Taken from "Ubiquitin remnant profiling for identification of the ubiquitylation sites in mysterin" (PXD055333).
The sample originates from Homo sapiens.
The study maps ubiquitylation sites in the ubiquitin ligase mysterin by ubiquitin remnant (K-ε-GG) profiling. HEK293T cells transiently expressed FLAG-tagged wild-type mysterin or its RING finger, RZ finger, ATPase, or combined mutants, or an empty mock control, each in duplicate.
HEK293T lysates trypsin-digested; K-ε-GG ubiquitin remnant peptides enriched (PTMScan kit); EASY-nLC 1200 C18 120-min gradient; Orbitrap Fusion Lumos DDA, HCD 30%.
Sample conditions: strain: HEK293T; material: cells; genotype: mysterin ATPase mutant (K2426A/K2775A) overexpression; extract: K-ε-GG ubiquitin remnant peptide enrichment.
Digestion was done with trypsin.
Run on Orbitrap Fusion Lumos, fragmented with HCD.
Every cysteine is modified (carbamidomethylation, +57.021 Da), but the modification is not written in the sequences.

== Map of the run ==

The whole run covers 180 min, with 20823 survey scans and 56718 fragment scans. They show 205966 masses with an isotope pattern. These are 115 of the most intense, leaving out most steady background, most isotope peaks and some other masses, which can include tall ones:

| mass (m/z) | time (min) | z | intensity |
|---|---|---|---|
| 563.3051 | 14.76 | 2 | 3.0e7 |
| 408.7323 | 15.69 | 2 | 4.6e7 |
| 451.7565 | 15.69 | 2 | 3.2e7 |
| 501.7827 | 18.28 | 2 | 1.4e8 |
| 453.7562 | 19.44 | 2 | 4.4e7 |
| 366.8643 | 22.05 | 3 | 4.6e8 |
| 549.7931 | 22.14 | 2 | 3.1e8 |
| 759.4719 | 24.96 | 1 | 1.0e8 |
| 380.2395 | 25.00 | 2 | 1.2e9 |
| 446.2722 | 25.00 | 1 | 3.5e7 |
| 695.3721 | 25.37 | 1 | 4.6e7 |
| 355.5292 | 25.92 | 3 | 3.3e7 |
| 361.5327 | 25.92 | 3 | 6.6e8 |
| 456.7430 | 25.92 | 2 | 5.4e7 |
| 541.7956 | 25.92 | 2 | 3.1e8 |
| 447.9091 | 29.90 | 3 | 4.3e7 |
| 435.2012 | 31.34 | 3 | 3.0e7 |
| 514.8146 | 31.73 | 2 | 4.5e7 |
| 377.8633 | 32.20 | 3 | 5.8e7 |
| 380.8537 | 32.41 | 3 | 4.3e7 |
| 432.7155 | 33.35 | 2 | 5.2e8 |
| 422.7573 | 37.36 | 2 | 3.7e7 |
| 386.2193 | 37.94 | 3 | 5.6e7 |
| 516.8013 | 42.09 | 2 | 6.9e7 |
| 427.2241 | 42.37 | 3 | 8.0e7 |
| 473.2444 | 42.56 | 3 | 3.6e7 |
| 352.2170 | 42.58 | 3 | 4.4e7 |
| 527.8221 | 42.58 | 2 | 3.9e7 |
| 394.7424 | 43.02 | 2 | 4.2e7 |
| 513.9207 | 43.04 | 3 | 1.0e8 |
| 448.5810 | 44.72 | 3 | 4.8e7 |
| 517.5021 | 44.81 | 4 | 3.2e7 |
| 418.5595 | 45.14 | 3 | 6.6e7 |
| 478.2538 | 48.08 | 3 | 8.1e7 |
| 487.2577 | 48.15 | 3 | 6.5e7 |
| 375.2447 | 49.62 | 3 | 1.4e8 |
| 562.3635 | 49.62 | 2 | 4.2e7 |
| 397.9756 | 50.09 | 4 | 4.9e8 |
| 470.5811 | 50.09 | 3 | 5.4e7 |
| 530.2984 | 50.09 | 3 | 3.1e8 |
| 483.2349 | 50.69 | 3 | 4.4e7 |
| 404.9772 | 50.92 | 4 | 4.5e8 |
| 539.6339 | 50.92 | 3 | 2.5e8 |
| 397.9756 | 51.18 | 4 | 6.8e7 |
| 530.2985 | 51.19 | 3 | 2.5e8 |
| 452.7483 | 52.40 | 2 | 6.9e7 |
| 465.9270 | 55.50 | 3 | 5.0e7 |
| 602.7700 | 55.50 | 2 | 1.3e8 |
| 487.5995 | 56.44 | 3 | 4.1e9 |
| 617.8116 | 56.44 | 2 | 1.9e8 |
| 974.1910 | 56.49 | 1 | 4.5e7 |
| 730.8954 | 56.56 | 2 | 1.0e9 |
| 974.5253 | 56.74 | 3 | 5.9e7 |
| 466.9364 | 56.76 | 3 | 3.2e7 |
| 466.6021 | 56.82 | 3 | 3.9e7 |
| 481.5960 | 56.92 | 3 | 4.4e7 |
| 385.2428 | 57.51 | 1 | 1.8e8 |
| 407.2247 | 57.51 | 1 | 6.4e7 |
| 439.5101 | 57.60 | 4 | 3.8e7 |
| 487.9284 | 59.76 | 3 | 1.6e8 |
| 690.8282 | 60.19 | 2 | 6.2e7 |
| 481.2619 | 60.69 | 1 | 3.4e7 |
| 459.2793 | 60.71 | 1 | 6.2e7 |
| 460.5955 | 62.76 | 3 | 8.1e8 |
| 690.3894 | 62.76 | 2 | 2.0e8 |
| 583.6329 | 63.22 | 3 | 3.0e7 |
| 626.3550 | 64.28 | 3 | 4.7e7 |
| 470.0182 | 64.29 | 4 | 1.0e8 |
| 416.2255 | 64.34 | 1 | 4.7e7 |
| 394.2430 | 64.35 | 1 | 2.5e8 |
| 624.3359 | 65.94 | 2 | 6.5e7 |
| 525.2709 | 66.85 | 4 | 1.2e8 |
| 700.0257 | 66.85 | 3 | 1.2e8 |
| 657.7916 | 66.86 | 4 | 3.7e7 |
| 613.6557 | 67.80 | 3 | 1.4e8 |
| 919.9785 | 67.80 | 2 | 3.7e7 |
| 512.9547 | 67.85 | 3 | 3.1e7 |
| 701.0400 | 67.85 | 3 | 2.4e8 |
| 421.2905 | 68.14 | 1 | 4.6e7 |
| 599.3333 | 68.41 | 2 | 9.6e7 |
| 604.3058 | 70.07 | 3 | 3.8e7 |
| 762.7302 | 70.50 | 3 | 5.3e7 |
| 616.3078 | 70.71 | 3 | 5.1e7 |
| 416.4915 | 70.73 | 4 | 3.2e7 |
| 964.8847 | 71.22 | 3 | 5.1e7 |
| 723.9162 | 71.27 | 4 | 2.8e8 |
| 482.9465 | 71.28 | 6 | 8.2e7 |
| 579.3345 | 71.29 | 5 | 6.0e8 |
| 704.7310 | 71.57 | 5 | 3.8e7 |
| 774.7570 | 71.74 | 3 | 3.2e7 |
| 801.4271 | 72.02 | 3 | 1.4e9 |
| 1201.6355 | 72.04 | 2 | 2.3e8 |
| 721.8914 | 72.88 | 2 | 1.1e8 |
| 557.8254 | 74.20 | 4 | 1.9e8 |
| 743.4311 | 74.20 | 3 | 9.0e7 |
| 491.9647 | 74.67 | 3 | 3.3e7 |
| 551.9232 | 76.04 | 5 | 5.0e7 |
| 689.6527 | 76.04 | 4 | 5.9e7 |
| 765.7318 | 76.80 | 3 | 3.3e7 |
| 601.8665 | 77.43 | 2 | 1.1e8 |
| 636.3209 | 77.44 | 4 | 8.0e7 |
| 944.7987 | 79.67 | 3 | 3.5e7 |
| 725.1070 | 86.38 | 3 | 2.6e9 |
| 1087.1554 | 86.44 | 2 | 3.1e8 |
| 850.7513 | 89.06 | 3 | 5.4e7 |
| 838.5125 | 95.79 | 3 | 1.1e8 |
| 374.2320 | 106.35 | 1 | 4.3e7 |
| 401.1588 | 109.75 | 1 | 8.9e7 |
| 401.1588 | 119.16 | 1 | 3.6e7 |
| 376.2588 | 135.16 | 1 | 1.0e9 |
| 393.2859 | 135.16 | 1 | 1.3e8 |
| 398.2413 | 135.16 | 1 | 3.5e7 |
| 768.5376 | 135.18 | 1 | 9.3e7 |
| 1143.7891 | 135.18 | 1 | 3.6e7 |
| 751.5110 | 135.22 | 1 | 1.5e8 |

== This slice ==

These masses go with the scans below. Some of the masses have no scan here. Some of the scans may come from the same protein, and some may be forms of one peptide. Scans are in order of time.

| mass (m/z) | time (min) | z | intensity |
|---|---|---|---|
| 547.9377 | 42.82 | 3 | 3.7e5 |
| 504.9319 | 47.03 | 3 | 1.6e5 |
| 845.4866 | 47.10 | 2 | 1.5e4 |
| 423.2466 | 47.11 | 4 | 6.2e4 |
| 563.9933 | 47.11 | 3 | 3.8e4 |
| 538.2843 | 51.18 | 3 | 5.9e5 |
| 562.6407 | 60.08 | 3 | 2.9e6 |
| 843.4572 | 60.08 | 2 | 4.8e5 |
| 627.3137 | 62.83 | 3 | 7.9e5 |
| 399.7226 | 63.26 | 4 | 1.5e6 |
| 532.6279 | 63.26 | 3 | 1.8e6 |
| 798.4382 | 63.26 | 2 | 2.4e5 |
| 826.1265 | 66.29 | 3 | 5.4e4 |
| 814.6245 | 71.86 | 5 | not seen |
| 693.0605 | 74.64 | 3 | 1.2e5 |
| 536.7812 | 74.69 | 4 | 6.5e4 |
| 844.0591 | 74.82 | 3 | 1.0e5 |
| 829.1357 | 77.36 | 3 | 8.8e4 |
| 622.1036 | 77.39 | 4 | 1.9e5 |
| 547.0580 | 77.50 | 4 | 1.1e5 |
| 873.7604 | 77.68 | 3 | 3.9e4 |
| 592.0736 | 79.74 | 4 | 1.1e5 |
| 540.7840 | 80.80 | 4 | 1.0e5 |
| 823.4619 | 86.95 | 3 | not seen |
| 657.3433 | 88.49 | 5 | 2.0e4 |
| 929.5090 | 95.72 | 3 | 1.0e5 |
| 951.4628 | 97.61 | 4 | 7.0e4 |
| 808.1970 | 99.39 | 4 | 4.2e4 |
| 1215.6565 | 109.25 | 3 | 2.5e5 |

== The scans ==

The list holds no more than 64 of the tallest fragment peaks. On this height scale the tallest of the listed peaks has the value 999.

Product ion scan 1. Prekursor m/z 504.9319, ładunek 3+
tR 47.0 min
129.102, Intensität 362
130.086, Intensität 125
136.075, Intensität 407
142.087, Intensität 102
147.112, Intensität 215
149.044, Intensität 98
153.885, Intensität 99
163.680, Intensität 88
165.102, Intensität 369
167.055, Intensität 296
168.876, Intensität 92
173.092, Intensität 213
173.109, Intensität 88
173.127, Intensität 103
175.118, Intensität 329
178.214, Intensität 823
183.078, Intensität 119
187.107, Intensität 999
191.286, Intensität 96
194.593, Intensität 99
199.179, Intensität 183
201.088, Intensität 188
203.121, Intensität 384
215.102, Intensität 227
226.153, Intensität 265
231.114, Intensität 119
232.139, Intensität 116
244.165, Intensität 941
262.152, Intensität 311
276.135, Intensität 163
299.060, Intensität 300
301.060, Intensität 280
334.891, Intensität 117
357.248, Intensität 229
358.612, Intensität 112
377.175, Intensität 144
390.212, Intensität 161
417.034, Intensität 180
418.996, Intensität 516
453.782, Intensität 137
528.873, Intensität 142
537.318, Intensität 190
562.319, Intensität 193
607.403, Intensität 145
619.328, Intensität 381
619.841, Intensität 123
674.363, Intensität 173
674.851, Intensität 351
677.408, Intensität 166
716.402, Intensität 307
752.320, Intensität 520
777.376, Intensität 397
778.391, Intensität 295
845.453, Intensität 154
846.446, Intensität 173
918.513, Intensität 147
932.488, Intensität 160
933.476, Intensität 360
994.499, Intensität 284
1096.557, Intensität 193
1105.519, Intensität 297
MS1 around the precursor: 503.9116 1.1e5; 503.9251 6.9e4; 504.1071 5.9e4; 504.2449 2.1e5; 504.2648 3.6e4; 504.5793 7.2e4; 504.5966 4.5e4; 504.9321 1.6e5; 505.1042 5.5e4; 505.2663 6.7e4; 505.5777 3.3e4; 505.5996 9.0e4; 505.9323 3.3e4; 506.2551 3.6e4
Rank 1: FQDTDGK(+114.04)HLLPK [firm]
Source protein: 6-phosphogluconate dehydrogenase, decarboxylating (PGD, P52209)
Fragment ions: y1-H2O+ 129.102, y1-NH3+ 130.086, y1+ 147.112, y2-H2O+ 226.153, y2+ 244.165, b2+ 276.135, y3+ 357.248, y7++ 453.782, y10++ 619.328, y11-NH3++ 674.851

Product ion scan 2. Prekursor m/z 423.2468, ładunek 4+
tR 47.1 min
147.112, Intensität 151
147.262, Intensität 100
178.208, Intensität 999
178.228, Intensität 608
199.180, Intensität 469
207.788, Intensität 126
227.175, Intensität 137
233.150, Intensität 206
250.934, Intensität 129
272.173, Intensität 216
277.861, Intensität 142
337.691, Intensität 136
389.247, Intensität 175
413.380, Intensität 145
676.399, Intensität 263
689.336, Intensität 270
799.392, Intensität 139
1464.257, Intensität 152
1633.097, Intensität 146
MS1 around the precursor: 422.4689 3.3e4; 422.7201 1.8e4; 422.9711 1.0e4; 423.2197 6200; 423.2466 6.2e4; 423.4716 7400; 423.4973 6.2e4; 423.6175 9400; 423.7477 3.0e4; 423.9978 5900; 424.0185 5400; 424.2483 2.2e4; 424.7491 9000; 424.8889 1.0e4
Rank 1: LLYNRPGTVSSLK(+114.04)K [good]
Source protein: Protein DEK (DEK, P35659)
Fragment ions: y1+ 147.112, a2+ 199.180, b2+ 227.175, y2+ 389.247, y5+ 676.399

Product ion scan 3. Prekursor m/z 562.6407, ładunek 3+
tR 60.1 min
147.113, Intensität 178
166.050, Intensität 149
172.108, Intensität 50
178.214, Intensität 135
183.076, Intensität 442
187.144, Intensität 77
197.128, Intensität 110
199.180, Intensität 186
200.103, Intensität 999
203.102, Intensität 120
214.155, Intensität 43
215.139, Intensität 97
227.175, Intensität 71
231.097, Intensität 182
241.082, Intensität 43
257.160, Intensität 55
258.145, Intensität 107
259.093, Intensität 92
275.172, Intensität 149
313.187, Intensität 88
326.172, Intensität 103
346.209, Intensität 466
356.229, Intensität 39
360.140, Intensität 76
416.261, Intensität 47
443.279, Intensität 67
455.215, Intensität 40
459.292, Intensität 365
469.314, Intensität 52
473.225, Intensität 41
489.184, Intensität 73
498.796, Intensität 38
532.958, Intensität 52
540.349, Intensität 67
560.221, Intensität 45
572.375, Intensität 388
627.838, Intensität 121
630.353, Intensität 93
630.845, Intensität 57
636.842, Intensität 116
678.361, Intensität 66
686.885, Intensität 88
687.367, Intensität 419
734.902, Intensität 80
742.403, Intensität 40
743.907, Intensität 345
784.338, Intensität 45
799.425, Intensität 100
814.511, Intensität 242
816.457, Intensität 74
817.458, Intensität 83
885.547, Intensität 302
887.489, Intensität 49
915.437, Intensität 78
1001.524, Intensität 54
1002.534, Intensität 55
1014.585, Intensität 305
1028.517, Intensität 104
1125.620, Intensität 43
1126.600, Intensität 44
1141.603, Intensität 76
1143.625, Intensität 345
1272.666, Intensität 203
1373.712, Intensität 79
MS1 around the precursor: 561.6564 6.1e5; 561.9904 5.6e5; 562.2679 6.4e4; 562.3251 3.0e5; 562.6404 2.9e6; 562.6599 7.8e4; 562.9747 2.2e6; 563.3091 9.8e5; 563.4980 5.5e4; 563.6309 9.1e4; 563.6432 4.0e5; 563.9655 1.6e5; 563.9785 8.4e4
Rank 1: AQITEEEAK(+114.04)LLAQK [firm]
Source protein: Merlin (NF2, P35240)
Fragment ions: y1+ 147.113, a2+ 172.108, b2-NH3+ 183.076, internal IT-CO 187.144, internal IT-H2O 197.128, internal LL-CO 199.180, b2+ 200.103, internal TE-CO 203.102, internal IT 215.139, internal LL 227.175, internal TE 231.097, internal EE-H2O 241.082, y2-H2O+ 257.160, y2-NH3+ 258.145, internal EE 259.093, y2+ 275.172, b3+ 313.187, y3+ 346.209, internal K(+114.04)L 356.229, internal TEE 360.140, y7++ 443.279, y4+ 459.292, internal K(+114.04)LL 469.314, internal ITEE 473.225, internal TEEE 489.184, y8-H2O++ 498.796, internal AK(+114.04)LL 540.349, y5+ 572.375, y10-H2O++ 627.838, y10++ 636.842, y11-H2O++ 678.361, y11++ 687.367, y12-H2O++ 734.902, y12++ 743.907, b7-NH3+ 784.338, y13-NH3++ 799.425, y6+ 814.511, y7+ 885.547, y8+ 1014.585, y9-H2O+ 1125.620, y9-NH3+ 1126.600, y9+ 1143.625, y10+ 1272.666, y11+ 1373.712

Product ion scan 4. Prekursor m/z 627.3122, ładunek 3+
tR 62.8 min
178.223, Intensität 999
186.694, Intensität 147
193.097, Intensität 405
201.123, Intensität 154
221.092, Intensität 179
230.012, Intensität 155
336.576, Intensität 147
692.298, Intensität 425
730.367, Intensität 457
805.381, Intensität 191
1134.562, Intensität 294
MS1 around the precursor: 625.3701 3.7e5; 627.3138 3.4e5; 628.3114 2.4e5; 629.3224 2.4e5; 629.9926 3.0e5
Rank 1: GYLSPDLSK(+114.04)ISSNCPK [good]
Source protein: Serine/threonine-protein kinase A-Raf (ARAF, P10398)
Fragment ions: a2+ 193.097, internal LS 201.123, b2+ 221.092, y6+ 692.298, y12++ 730.367, y7+ 805.381, y9+ 1134.562

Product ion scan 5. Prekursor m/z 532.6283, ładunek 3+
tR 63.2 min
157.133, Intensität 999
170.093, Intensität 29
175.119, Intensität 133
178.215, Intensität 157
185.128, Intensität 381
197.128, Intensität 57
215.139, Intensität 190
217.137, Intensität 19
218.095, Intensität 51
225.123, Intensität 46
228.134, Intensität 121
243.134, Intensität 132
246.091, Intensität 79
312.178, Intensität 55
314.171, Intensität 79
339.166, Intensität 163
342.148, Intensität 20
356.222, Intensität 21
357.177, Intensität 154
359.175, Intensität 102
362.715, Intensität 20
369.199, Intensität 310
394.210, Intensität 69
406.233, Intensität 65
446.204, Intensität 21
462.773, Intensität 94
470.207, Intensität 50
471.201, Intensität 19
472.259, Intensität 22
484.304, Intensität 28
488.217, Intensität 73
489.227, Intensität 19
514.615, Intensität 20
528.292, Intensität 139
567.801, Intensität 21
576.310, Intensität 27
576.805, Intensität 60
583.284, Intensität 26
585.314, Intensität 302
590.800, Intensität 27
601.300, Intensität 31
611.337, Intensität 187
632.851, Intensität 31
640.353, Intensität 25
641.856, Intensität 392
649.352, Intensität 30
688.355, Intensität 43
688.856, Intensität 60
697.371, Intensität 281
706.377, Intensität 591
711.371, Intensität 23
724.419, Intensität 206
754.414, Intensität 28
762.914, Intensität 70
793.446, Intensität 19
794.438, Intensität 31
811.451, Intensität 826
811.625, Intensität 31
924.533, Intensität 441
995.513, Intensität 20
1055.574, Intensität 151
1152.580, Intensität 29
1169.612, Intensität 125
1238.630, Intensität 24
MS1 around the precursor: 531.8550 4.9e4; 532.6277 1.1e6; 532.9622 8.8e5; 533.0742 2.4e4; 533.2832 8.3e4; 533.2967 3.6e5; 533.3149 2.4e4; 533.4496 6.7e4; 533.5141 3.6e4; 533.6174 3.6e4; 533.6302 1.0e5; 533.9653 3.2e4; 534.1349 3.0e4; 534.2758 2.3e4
Rank 1: ALELNMLSLK(+114.04)GHR [firm]
Source protein: Phosphoserine aminotransferase (PSAT1, Q9Y617)
Fragment ions: a2+ 157.133, y1+ 175.119, b2+ 185.128, internal LE-CO 215.139, internal NM-CO 218.095, internal LE-H2O 225.123, internal LN 228.134, internal LE 243.134, internal NM 246.091, y2+ 312.178, b3+ 314.171, internal ELN-H2O 339.166, internal ELN 357.177, internal LNM 359.175, y5++ 362.715, y3+ 369.199, y6++ 406.233, internal NMLS 446.204, y7++ 462.773, internal LNML 472.259, internal ELNM 488.217, y8++ 528.292, y9-H2O++ 576.310, y9-NH3++ 576.805, y9++ 585.314, y4+ 611.337, y10-H2O++ 632.851, y10++ 641.856, y11-H2O++ 697.371, y11++ 706.377, y5+ 724.419, y12++ 762.914, y6-H2O+ 793.446, y6+ 811.451, y7+ 924.533, y8+ 1055.574, y9+ 1169.612

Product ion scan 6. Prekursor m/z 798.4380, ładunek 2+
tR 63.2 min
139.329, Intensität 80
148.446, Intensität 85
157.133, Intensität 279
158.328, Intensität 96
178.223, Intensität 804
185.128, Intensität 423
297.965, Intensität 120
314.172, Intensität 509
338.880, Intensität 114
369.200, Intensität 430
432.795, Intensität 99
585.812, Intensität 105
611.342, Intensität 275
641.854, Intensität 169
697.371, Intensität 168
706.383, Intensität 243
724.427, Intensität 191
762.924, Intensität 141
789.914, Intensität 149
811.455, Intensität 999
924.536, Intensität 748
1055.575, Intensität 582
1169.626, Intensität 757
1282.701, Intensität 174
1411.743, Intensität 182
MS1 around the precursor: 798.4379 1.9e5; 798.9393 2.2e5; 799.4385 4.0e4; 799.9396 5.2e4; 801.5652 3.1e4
The same neutral mass as scan 5, at another charge and at about the same time. Recurring here: that scan's y5+, y6+, y7+, y8+, y9+, y10++, y11++ and y12++.
Rank 1: ALELNMLSLK(+114.04)GHR [firm]
Source protein: Phosphoserine aminotransferase (PSAT1, Q9Y617)
Fragment ions: a2+ 157.133, b2+ 185.128, b3+ 314.172, y3+ 369.200, y4+ 611.342, y10++ 641.854, y11-H2O++ 697.371, y11++ 706.383, y5+ 724.427, y12++ 762.924, parent-NH3++ 789.914, y6+ 811.455, y7+ 924.536, y8+ 1055.575, y9+ 1169.626, y10+ 1282.701, y11+ 1411.743

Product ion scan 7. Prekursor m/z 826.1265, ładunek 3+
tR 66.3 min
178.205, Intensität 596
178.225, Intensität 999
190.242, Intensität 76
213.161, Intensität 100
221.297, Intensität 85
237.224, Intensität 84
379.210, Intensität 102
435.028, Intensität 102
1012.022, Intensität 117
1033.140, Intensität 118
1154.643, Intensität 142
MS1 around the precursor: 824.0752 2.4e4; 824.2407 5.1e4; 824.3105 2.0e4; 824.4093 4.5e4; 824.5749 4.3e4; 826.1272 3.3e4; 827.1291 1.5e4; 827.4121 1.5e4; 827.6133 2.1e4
Rank 1: IVLQGNQLAALTQAK(+114.04)NAQGQPAK [speculative] or IVLQGNQLAALTQAKNAQGQPAK(+114.04) [speculative]
Same sequence; the site is what is uncertain.
Source protein: Chromodomain-helicase-DNA-binding protein 8 (CHD8, Q9HCK8), if the peptide is right
Fragment ions, assuming the first: b2+ 213.161, y19++ 1012.022

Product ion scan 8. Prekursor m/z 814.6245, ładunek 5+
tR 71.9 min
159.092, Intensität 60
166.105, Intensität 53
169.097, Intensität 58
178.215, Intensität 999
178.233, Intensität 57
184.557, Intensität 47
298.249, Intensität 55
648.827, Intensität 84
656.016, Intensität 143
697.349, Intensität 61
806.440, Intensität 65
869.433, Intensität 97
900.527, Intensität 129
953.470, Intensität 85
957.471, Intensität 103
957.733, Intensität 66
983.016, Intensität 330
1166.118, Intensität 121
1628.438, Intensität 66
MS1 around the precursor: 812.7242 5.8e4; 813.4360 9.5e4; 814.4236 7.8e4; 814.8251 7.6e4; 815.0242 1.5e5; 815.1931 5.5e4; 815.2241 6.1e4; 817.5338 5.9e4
Rank 1: KINNAHTIGCNAVSWAPAVVPGSLIDHPSGQK(+114.04)PNYIK as its M+1 isotope [tentative] or KINNAHTIGCNAVSWAPAVVPGSLIDHPSGQKPNYIK(+114.04) as its M+1 isotope [speculative]
Same sequence; the site is what is uncertain.
Source protein: Protein SEC13 homolog (SEC13, P55735), if the peptide is right
Fragment ions, assuming the first: Imm-W 159.092, b13++ 697.349, b16++ 869.433, b18++ 953.470, y17++ 983.016, y21++ 1166.118

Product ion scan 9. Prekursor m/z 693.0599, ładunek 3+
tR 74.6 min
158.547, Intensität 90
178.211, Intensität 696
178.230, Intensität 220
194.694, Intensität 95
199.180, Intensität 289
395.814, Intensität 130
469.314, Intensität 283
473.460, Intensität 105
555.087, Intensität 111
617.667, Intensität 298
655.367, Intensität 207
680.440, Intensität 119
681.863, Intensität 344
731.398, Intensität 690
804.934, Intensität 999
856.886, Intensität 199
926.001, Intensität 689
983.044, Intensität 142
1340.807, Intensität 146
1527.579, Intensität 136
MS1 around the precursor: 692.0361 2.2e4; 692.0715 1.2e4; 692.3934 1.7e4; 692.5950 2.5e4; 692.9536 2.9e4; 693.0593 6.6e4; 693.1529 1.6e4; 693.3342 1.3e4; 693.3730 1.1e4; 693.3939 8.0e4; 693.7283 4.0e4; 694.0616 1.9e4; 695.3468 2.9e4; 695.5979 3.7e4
Rank 1: LLK(+114.04)FVTSCSRPPLLGFK [good]
Source protein: Ubiquitin-protein ligase E3C (UBE3C, Q15386)
Fragment ions: a2+ 199.180, b3+ 469.314, y15+++ 617.667, y16+++ 655.367, y12++ 681.863, y13++ 731.398, y14++ 804.934, y15++ 926.001

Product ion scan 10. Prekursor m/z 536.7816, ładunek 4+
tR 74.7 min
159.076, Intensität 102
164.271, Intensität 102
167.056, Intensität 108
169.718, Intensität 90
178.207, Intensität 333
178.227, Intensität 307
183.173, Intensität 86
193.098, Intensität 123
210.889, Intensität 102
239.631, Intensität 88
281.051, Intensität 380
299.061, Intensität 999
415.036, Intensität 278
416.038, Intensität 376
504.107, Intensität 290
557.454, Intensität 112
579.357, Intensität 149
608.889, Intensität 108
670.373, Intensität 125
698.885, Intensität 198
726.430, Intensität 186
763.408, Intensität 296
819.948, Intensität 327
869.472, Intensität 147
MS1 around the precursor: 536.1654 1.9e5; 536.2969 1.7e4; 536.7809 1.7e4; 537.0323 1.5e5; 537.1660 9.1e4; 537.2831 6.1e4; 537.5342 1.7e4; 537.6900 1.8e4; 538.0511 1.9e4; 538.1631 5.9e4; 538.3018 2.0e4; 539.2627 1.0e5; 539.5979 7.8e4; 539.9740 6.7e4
Rank 1: ADGYVLEGK(+114.04)ELEFYLRK [good]
Source protein: Small ribosomal subunit protein eS8 (RPS8, P62241)
Fragment ions: a2+ 159.076, y4+ 579.357, y9++ 670.373, y10++ 698.885, y5+ 726.430, y11++ 763.408, y12++ 819.948, y13++ 869.472

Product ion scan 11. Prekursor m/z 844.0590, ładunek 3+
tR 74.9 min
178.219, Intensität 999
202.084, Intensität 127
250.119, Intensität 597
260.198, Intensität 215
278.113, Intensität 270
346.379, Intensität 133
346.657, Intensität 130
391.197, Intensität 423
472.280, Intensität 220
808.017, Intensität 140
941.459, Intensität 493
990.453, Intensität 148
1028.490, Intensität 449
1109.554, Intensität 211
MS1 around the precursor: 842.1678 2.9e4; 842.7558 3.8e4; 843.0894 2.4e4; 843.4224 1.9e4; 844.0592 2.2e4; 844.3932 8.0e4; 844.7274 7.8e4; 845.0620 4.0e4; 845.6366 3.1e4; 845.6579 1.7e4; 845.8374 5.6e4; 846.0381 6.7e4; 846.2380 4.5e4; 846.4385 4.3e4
Rank 1: NYIYEDAYDK(+114.04)LSPENEPDLK [good]
Source protein: Ubiquitin-protein ligase E3C (UBE3C, Q15386)
Fragment ions: a2+ 250.119, y2+ 260.198, b2+ 278.113, b3+ 391.197, y4+ 472.280, y8+ 941.459, y9+ 1028.490

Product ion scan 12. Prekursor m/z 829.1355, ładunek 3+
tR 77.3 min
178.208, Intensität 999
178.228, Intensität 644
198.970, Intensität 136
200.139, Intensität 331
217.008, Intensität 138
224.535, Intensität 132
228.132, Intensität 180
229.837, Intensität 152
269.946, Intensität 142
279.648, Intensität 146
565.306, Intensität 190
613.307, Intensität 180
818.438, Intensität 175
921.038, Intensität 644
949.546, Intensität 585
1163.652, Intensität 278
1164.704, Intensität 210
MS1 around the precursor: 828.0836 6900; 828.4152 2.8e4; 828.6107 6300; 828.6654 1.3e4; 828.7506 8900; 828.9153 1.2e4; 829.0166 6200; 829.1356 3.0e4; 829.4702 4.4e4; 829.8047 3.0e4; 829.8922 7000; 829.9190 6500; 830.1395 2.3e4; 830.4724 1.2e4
Rank 1: QVVNFGPGPAKLPHSVLLEIQK(+114.04) [speculative] or QVVNFGPGPAK(+114.04)LPHSVLLEIQK [speculative]
Same sequence; the site is what is uncertain.
Source protein: Phosphoserine aminotransferase (PSAT1, Q9Y617), if the peptide is right
Fragment ions, assuming the first: a2+ 200.139, b2+ 228.132, y16++ 921.038, y17++ 949.546, y9-NH3+ 1163.652

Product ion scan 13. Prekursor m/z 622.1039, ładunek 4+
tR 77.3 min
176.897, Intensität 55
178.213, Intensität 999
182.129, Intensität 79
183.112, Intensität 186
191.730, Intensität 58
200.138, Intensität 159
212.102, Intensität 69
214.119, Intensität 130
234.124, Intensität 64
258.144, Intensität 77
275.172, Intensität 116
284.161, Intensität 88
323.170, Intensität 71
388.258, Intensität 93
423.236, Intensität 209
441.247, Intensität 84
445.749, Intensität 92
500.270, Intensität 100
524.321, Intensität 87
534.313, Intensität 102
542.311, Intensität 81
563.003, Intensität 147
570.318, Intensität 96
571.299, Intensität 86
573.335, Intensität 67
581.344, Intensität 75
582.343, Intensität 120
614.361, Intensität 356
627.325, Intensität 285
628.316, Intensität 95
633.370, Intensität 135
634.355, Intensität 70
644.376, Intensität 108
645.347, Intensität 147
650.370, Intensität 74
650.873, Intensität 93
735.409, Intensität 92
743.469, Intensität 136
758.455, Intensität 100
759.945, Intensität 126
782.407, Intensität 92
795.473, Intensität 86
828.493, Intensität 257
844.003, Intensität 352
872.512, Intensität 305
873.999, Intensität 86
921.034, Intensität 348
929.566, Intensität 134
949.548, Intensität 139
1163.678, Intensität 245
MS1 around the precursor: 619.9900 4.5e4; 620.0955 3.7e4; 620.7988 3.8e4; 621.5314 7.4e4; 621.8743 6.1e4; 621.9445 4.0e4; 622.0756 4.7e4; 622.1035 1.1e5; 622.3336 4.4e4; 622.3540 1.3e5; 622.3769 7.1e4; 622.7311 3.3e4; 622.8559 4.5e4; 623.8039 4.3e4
Rank 1: QVVNFGPGPAK(+114.04)LPHSVLLEIQK [firm]
Source protein: Phosphoserine aminotransferase (PSAT1, Q9Y617)
Fragment ions: a2+ 200.138, internal GPG 212.102, internal VN 214.119, y2-NH3+ 258.144, y2+ 275.172, internal PGPA 323.170, y3+ 388.258, b4-H2O+ 423.236, b4+ 441.247, y4-NH3+ 500.270, internal PAK(+114.04)L 524.321, y14+++ 563.003, y10-H2O++ 573.335, y10++ 582.343, y16+++ 614.361, b6-H2O+ 627.325, b6-NH3+ 628.316, y17+++ 633.370, b6+ 645.347, y6+ 743.469, y12++ 759.945, y13++ 795.473, y14++ 844.003, y15++ 872.512, y16++ 921.034, y8+ 929.566, y17++ 949.548, y10+ 1163.678

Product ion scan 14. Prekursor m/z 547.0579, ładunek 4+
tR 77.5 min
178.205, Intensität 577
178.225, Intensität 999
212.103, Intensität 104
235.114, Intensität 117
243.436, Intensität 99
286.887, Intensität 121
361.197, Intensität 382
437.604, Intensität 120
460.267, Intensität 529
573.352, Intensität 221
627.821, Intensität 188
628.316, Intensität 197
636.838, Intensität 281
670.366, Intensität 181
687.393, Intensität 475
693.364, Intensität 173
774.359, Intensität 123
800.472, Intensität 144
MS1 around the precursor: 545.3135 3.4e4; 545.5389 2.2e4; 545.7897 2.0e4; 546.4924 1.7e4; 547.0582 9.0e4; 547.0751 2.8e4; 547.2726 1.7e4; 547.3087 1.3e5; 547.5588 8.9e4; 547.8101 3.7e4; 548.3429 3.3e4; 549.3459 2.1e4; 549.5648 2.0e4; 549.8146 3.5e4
Rank 1: K(+114.04)LDTKQQTNTLLNLVWR [tentative] or KLDTK(+114.04)QQTNTLLNLVWR [tentative]
Same sequence; the site is what is uncertain.
Source protein: Ubiquitin-protein ligase E3C (UBE3C, Q15386)
Fragment ions, assuming the first: y2+ 361.197, y3+ 460.267, y4+ 573.352, b10-H2O++ 627.821, b10-NH3++ 628.316, b10++ 636.838, y5-NH3+ 670.366, y5+ 687.393, b11++ 693.364, y6+ 800.472

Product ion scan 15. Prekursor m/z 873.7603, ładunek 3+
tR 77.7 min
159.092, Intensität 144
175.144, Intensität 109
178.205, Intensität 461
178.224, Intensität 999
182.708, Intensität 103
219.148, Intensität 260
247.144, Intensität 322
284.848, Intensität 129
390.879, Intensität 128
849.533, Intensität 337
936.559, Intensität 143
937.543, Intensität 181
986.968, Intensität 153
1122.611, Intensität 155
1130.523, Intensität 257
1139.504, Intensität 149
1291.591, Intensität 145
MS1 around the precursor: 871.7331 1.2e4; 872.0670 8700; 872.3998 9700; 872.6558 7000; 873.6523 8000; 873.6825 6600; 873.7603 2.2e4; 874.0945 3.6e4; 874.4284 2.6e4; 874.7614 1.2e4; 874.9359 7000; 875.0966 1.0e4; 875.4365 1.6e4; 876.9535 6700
Rank 1: VFIWTCDDASSNTWSPK(+114.04)LLHK [good]
Source protein: Protein SEC13 homolog (SEC13, P55735)
Fragment ions: Imm-W 159.092, a2+ 219.148, b2+ 247.144, y6+ 849.533, y7+ 936.559, y16++ 986.968, y18++ 1130.523

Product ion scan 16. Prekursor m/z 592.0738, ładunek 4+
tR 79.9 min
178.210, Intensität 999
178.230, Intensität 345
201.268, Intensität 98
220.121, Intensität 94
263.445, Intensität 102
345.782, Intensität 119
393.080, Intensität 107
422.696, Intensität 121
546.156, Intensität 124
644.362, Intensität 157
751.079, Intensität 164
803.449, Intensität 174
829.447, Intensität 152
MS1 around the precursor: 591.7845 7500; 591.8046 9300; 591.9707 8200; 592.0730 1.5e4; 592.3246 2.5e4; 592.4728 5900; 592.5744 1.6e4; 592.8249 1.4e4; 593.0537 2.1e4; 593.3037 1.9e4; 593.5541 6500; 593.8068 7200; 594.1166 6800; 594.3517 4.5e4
Rank 1: SK(+114.04)HLQEQLNELKTEIEALK [tentative] or SKHLQEQLNELK(+114.04)TEIEALK [speculative]
Same sequence; the site is what is uncertain.
Source protein: Merlin (NF2, P35240), if the peptide is right
Fragment ions, assuming the first: y11++ 644.362, y7+ 803.449, y14++ 829.447

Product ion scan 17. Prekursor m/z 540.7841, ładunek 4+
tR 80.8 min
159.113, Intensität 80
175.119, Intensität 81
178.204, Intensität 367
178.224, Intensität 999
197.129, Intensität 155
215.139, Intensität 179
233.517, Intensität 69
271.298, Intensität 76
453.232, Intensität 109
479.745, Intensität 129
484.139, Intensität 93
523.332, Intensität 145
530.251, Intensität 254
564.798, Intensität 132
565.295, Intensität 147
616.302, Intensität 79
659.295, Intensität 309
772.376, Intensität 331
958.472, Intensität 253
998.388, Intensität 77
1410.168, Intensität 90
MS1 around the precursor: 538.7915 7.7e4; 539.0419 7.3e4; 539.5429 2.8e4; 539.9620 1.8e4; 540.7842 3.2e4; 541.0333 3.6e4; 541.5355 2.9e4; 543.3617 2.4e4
Rank 1: ELLDYK(+114.04)GVGISVLEMSHR [good]
Source protein: Phosphoserine aminotransferase (PSAT1, Q9Y617)
Fragment ions: y1+ 175.119, a2+ 215.139, b4-H2O+ 453.232, y8++ 479.745, y4+ 530.251, y10++ 564.798, y10++ M+1 565.295, b5-H2O+ 616.302, y5+ 659.295, y6+ 772.376, y8+ 958.472

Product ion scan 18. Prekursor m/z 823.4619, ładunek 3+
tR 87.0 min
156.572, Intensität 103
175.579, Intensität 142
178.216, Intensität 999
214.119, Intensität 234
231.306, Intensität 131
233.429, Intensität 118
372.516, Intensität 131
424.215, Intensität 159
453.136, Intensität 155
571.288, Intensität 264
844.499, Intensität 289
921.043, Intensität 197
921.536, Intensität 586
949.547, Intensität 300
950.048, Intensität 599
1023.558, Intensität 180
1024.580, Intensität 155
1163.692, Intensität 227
Compared with scan 13, the neutral mass is about 17.02 Da lighter. Shared peaks include scan 13's y10+, y16++ and y17++. Shifted by that mass: that scan's b4+ to 424.215.
Rank 1: (-17.03)-QVVNFGPGPAK(+114.04)LPHSVLLEIQK [tentative] or (-17.03)-QVVNFGPGPAKLPHSVLLEIQK(+114.04) [speculative]
Same sequence; the site is what is uncertain.
Source protein: Phosphoserine aminotransferase (PSAT1, Q9Y617), if the peptide is right
Fragment ions, assuming the first: b4+ 424.215, b5+ 571.288, y16++ 921.043, y17++ 949.547, y17++ M+1 950.048, y10+ 1163.692

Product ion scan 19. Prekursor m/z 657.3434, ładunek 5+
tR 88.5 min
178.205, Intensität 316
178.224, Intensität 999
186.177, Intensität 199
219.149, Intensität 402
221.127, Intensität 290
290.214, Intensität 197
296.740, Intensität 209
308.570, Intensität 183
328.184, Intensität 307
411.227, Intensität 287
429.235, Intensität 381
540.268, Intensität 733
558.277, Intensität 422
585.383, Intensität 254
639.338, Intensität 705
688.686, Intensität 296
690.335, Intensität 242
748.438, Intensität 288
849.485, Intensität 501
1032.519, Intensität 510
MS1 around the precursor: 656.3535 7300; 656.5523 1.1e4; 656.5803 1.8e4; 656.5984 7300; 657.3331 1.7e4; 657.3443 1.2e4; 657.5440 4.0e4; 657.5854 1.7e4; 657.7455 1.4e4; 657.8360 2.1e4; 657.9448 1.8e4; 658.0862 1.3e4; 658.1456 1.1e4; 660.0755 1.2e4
Rank 1: no reliable match

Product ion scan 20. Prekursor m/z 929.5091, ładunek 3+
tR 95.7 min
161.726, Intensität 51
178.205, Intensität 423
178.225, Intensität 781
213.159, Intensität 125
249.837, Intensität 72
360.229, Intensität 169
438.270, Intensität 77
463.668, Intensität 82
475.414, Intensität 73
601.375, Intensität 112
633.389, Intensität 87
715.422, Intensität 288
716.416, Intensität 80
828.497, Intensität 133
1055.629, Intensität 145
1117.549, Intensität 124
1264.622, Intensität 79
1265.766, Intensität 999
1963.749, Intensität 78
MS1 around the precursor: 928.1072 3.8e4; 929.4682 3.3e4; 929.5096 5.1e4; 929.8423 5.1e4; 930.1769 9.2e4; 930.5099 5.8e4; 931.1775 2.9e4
Rank 1: VIFLQGGGCGQFSAVPLNLIGLK(+114.04)AGR [good]
Source protein: Phosphoserine aminotransferase (PSAT1, Q9Y617)
Fragment ions: b2+ 213.159, b3+ 360.229, internal PLNL 438.270, b5+ 601.375, y11++ 633.389, b7+ 715.422, y7+ 828.497, y9+ 1055.629, b11+ 1117.549, b12+ 1264.622, y11+ 1265.766

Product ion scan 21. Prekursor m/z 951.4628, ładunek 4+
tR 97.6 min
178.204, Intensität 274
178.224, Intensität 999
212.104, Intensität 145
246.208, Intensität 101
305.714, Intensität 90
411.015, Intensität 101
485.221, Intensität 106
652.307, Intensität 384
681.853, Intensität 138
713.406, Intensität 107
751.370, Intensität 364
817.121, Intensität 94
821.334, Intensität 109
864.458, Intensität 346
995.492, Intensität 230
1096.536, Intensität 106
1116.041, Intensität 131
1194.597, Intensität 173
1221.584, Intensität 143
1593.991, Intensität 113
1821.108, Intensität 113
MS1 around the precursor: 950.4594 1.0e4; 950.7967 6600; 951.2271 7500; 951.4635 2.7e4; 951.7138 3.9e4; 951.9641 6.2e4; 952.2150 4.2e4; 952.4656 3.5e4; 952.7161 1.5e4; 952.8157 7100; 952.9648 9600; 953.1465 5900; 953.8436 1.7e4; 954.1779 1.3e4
Rank 1: SGFNPNQGFFK(+114.04)TTNEGLLYPNPAAQMLVGDSFAR [tentative]
Source protein: Ubiquitin-protein ligase E3C (UBE3C, Q15386), if the peptide is right
Fragment ions: b5-H2O+ 485.221, y6+ 652.307, y13++ 681.853, y7+ 751.370, y8+ 864.458, y9+ 995.492, y11+ 1194.597

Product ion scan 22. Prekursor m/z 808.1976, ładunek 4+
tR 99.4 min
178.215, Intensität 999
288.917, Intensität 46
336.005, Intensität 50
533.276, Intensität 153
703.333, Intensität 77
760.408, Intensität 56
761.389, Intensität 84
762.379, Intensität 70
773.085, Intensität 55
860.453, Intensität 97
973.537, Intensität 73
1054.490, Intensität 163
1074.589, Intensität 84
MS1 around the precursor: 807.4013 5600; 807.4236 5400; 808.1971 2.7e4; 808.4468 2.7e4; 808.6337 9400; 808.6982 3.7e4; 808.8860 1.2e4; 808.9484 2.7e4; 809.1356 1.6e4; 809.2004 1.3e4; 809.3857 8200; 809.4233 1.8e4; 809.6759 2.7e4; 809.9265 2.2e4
Rank 1: GVSPEPIHLK(+114.04)IFSPNVVNLTLVDLPGMTK [tentative]
Source protein: Dynamin-1-like protein (DNM1L, O00429), if the peptide is right
Fragment ions: y5+ 533.276, b13++ 760.408, y7+ 761.389, y8+ 860.453, y9+ 973.537, y10+ 1074.589

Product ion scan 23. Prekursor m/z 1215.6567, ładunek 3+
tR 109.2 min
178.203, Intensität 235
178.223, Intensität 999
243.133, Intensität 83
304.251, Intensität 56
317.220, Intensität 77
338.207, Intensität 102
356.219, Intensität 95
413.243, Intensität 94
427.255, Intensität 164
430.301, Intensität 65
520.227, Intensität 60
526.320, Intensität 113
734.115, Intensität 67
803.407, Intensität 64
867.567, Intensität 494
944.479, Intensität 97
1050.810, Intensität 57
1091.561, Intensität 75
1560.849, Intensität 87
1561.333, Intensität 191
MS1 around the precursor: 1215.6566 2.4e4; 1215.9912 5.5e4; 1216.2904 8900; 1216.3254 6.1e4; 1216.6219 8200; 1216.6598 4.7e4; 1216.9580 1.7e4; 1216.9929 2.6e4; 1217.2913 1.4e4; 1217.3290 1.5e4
Rank 1: ELLAVPDNYK(+114.04)VIFLQGGGCGQFSAVPLNLIGLK [tentative]
Source protein: Phosphoserine aminotransferase (PSAT1, Q9Y617), if the peptide is right
Fragment ions: b2+ 243.133, y3+ 317.220, b3-H2O+ 338.207, b3+ 356.219, b4+ 427.255, y4+ 430.301, b5+ 526.320, y8+ 867.567

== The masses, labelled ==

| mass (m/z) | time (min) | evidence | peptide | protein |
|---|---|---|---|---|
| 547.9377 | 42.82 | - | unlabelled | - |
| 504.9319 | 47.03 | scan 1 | FQDTDGK(+114.04)HLLPK | PGD |
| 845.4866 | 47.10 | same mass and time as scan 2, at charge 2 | LLYNRPGTVSSLK(+114.04)K | DEK |
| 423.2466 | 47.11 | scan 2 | LLYNRPGTVSSLK(+114.04)K | DEK |
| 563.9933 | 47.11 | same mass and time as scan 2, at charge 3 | LLYNRPGTVSSLK(+114.04)K | DEK |
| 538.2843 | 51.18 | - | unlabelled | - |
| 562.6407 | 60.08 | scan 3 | AQITEEEAK(+114.04)LLAQK | NF2 |
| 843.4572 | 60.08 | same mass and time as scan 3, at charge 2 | AQITEEEAK(+114.04)LLAQK | NF2 |
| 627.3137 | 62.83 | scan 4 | GYLSPDLSK(+114.04)ISSNCPK | ARAF |
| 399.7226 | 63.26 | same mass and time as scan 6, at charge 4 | ALELNMLSLK(+114.04)GHR | PSAT1 |
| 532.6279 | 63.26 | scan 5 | ALELNMLSLK(+114.04)GHR | PSAT1 |
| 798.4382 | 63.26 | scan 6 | ALELNMLSLK(+114.04)GHR | PSAT1 |
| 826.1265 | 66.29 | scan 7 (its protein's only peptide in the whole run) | IVLQGNQLAALTQAK(+114.04)NAQGQPAK (only a guess) | CHD8, if the peptide is right (rests on one peptide) |
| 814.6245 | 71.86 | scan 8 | KINNAHTIGCNAVSWAPAVVPGSLIDHPSGQK(+114.04)PNYIK as its M+1 isotope (uncertain) | SEC13, if the peptide is right |
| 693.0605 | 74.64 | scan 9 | LLK(+114.04)FVTSCSRPPLLGFK | UBE3C |
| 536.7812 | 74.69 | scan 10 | ADGYVLEGK(+114.04)ELEFYLRK | RPS8 |
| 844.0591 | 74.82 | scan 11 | NYIYEDAYDK(+114.04)LSPENEPDLK | UBE3C |
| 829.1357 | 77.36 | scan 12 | QVVNFGPGPAKLPHSVLLEIQK(+114.04) (only a guess) | PSAT1, if the peptide is right |
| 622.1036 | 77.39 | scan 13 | QVVNFGPGPAK(+114.04)LPHSVLLEIQK | PSAT1 |
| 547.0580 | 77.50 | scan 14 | K(+114.04)LDTKQQTNTLLNLVWR (site uncertain) | UBE3C |
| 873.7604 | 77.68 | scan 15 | VFIWTCDDASSNTWSPK(+114.04)LLHK | SEC13 |
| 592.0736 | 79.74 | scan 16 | SK(+114.04)HLQEQLNELKTEIEALK (uncertain) | NF2, if the peptide is right |
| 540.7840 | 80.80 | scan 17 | ELLDYK(+114.04)GVGISVLEMSHR | PSAT1 |
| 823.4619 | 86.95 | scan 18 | (-17.03)-QVVNFGPGPAK(+114.04)LPHSVLLEIQK (uncertain) | PSAT1, if the peptide is right |
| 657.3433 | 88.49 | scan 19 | unlabelled | - |
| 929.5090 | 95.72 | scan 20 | VIFLQGGGCGQFSAVPLNLIGLK(+114.04)AGR | PSAT1 |
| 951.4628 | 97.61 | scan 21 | SGFNPNQGFFK(+114.04)TTNEGLLYPNPAAQMLVGDSFAR (uncertain) | UBE3C, if the peptide is right |
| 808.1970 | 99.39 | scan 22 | GVSPEPIHLK(+114.04)IFSPNVVNLTLVDLPGMTK (uncertain) | DNM1L, if the peptide is right |
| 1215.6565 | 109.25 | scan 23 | ELLAVPDNYK(+114.04)VIFLQGGGCGQFSAVPLNLIGLK (uncertain) | PSAT1, if the peptide is right |

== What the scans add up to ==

- Scans 5, 6, 13, 17 and 20: 4 peptides of Phosphoserine aminotransferase (PSAT1, Q9Y617). These scans cover residues 6-45, 72-97 and 324-336 of its 370 residues. Scans 12, 18 and 23 may belong here too.
- Scans 9, 11 and 14: 3 peptides of Ubiquitin-protein ligase E3C (UBE3C, Q15386). These scans cover residues 398-414, 730-749 and 1011-1027 of its 1083 residues. Scan 21 may belong here too.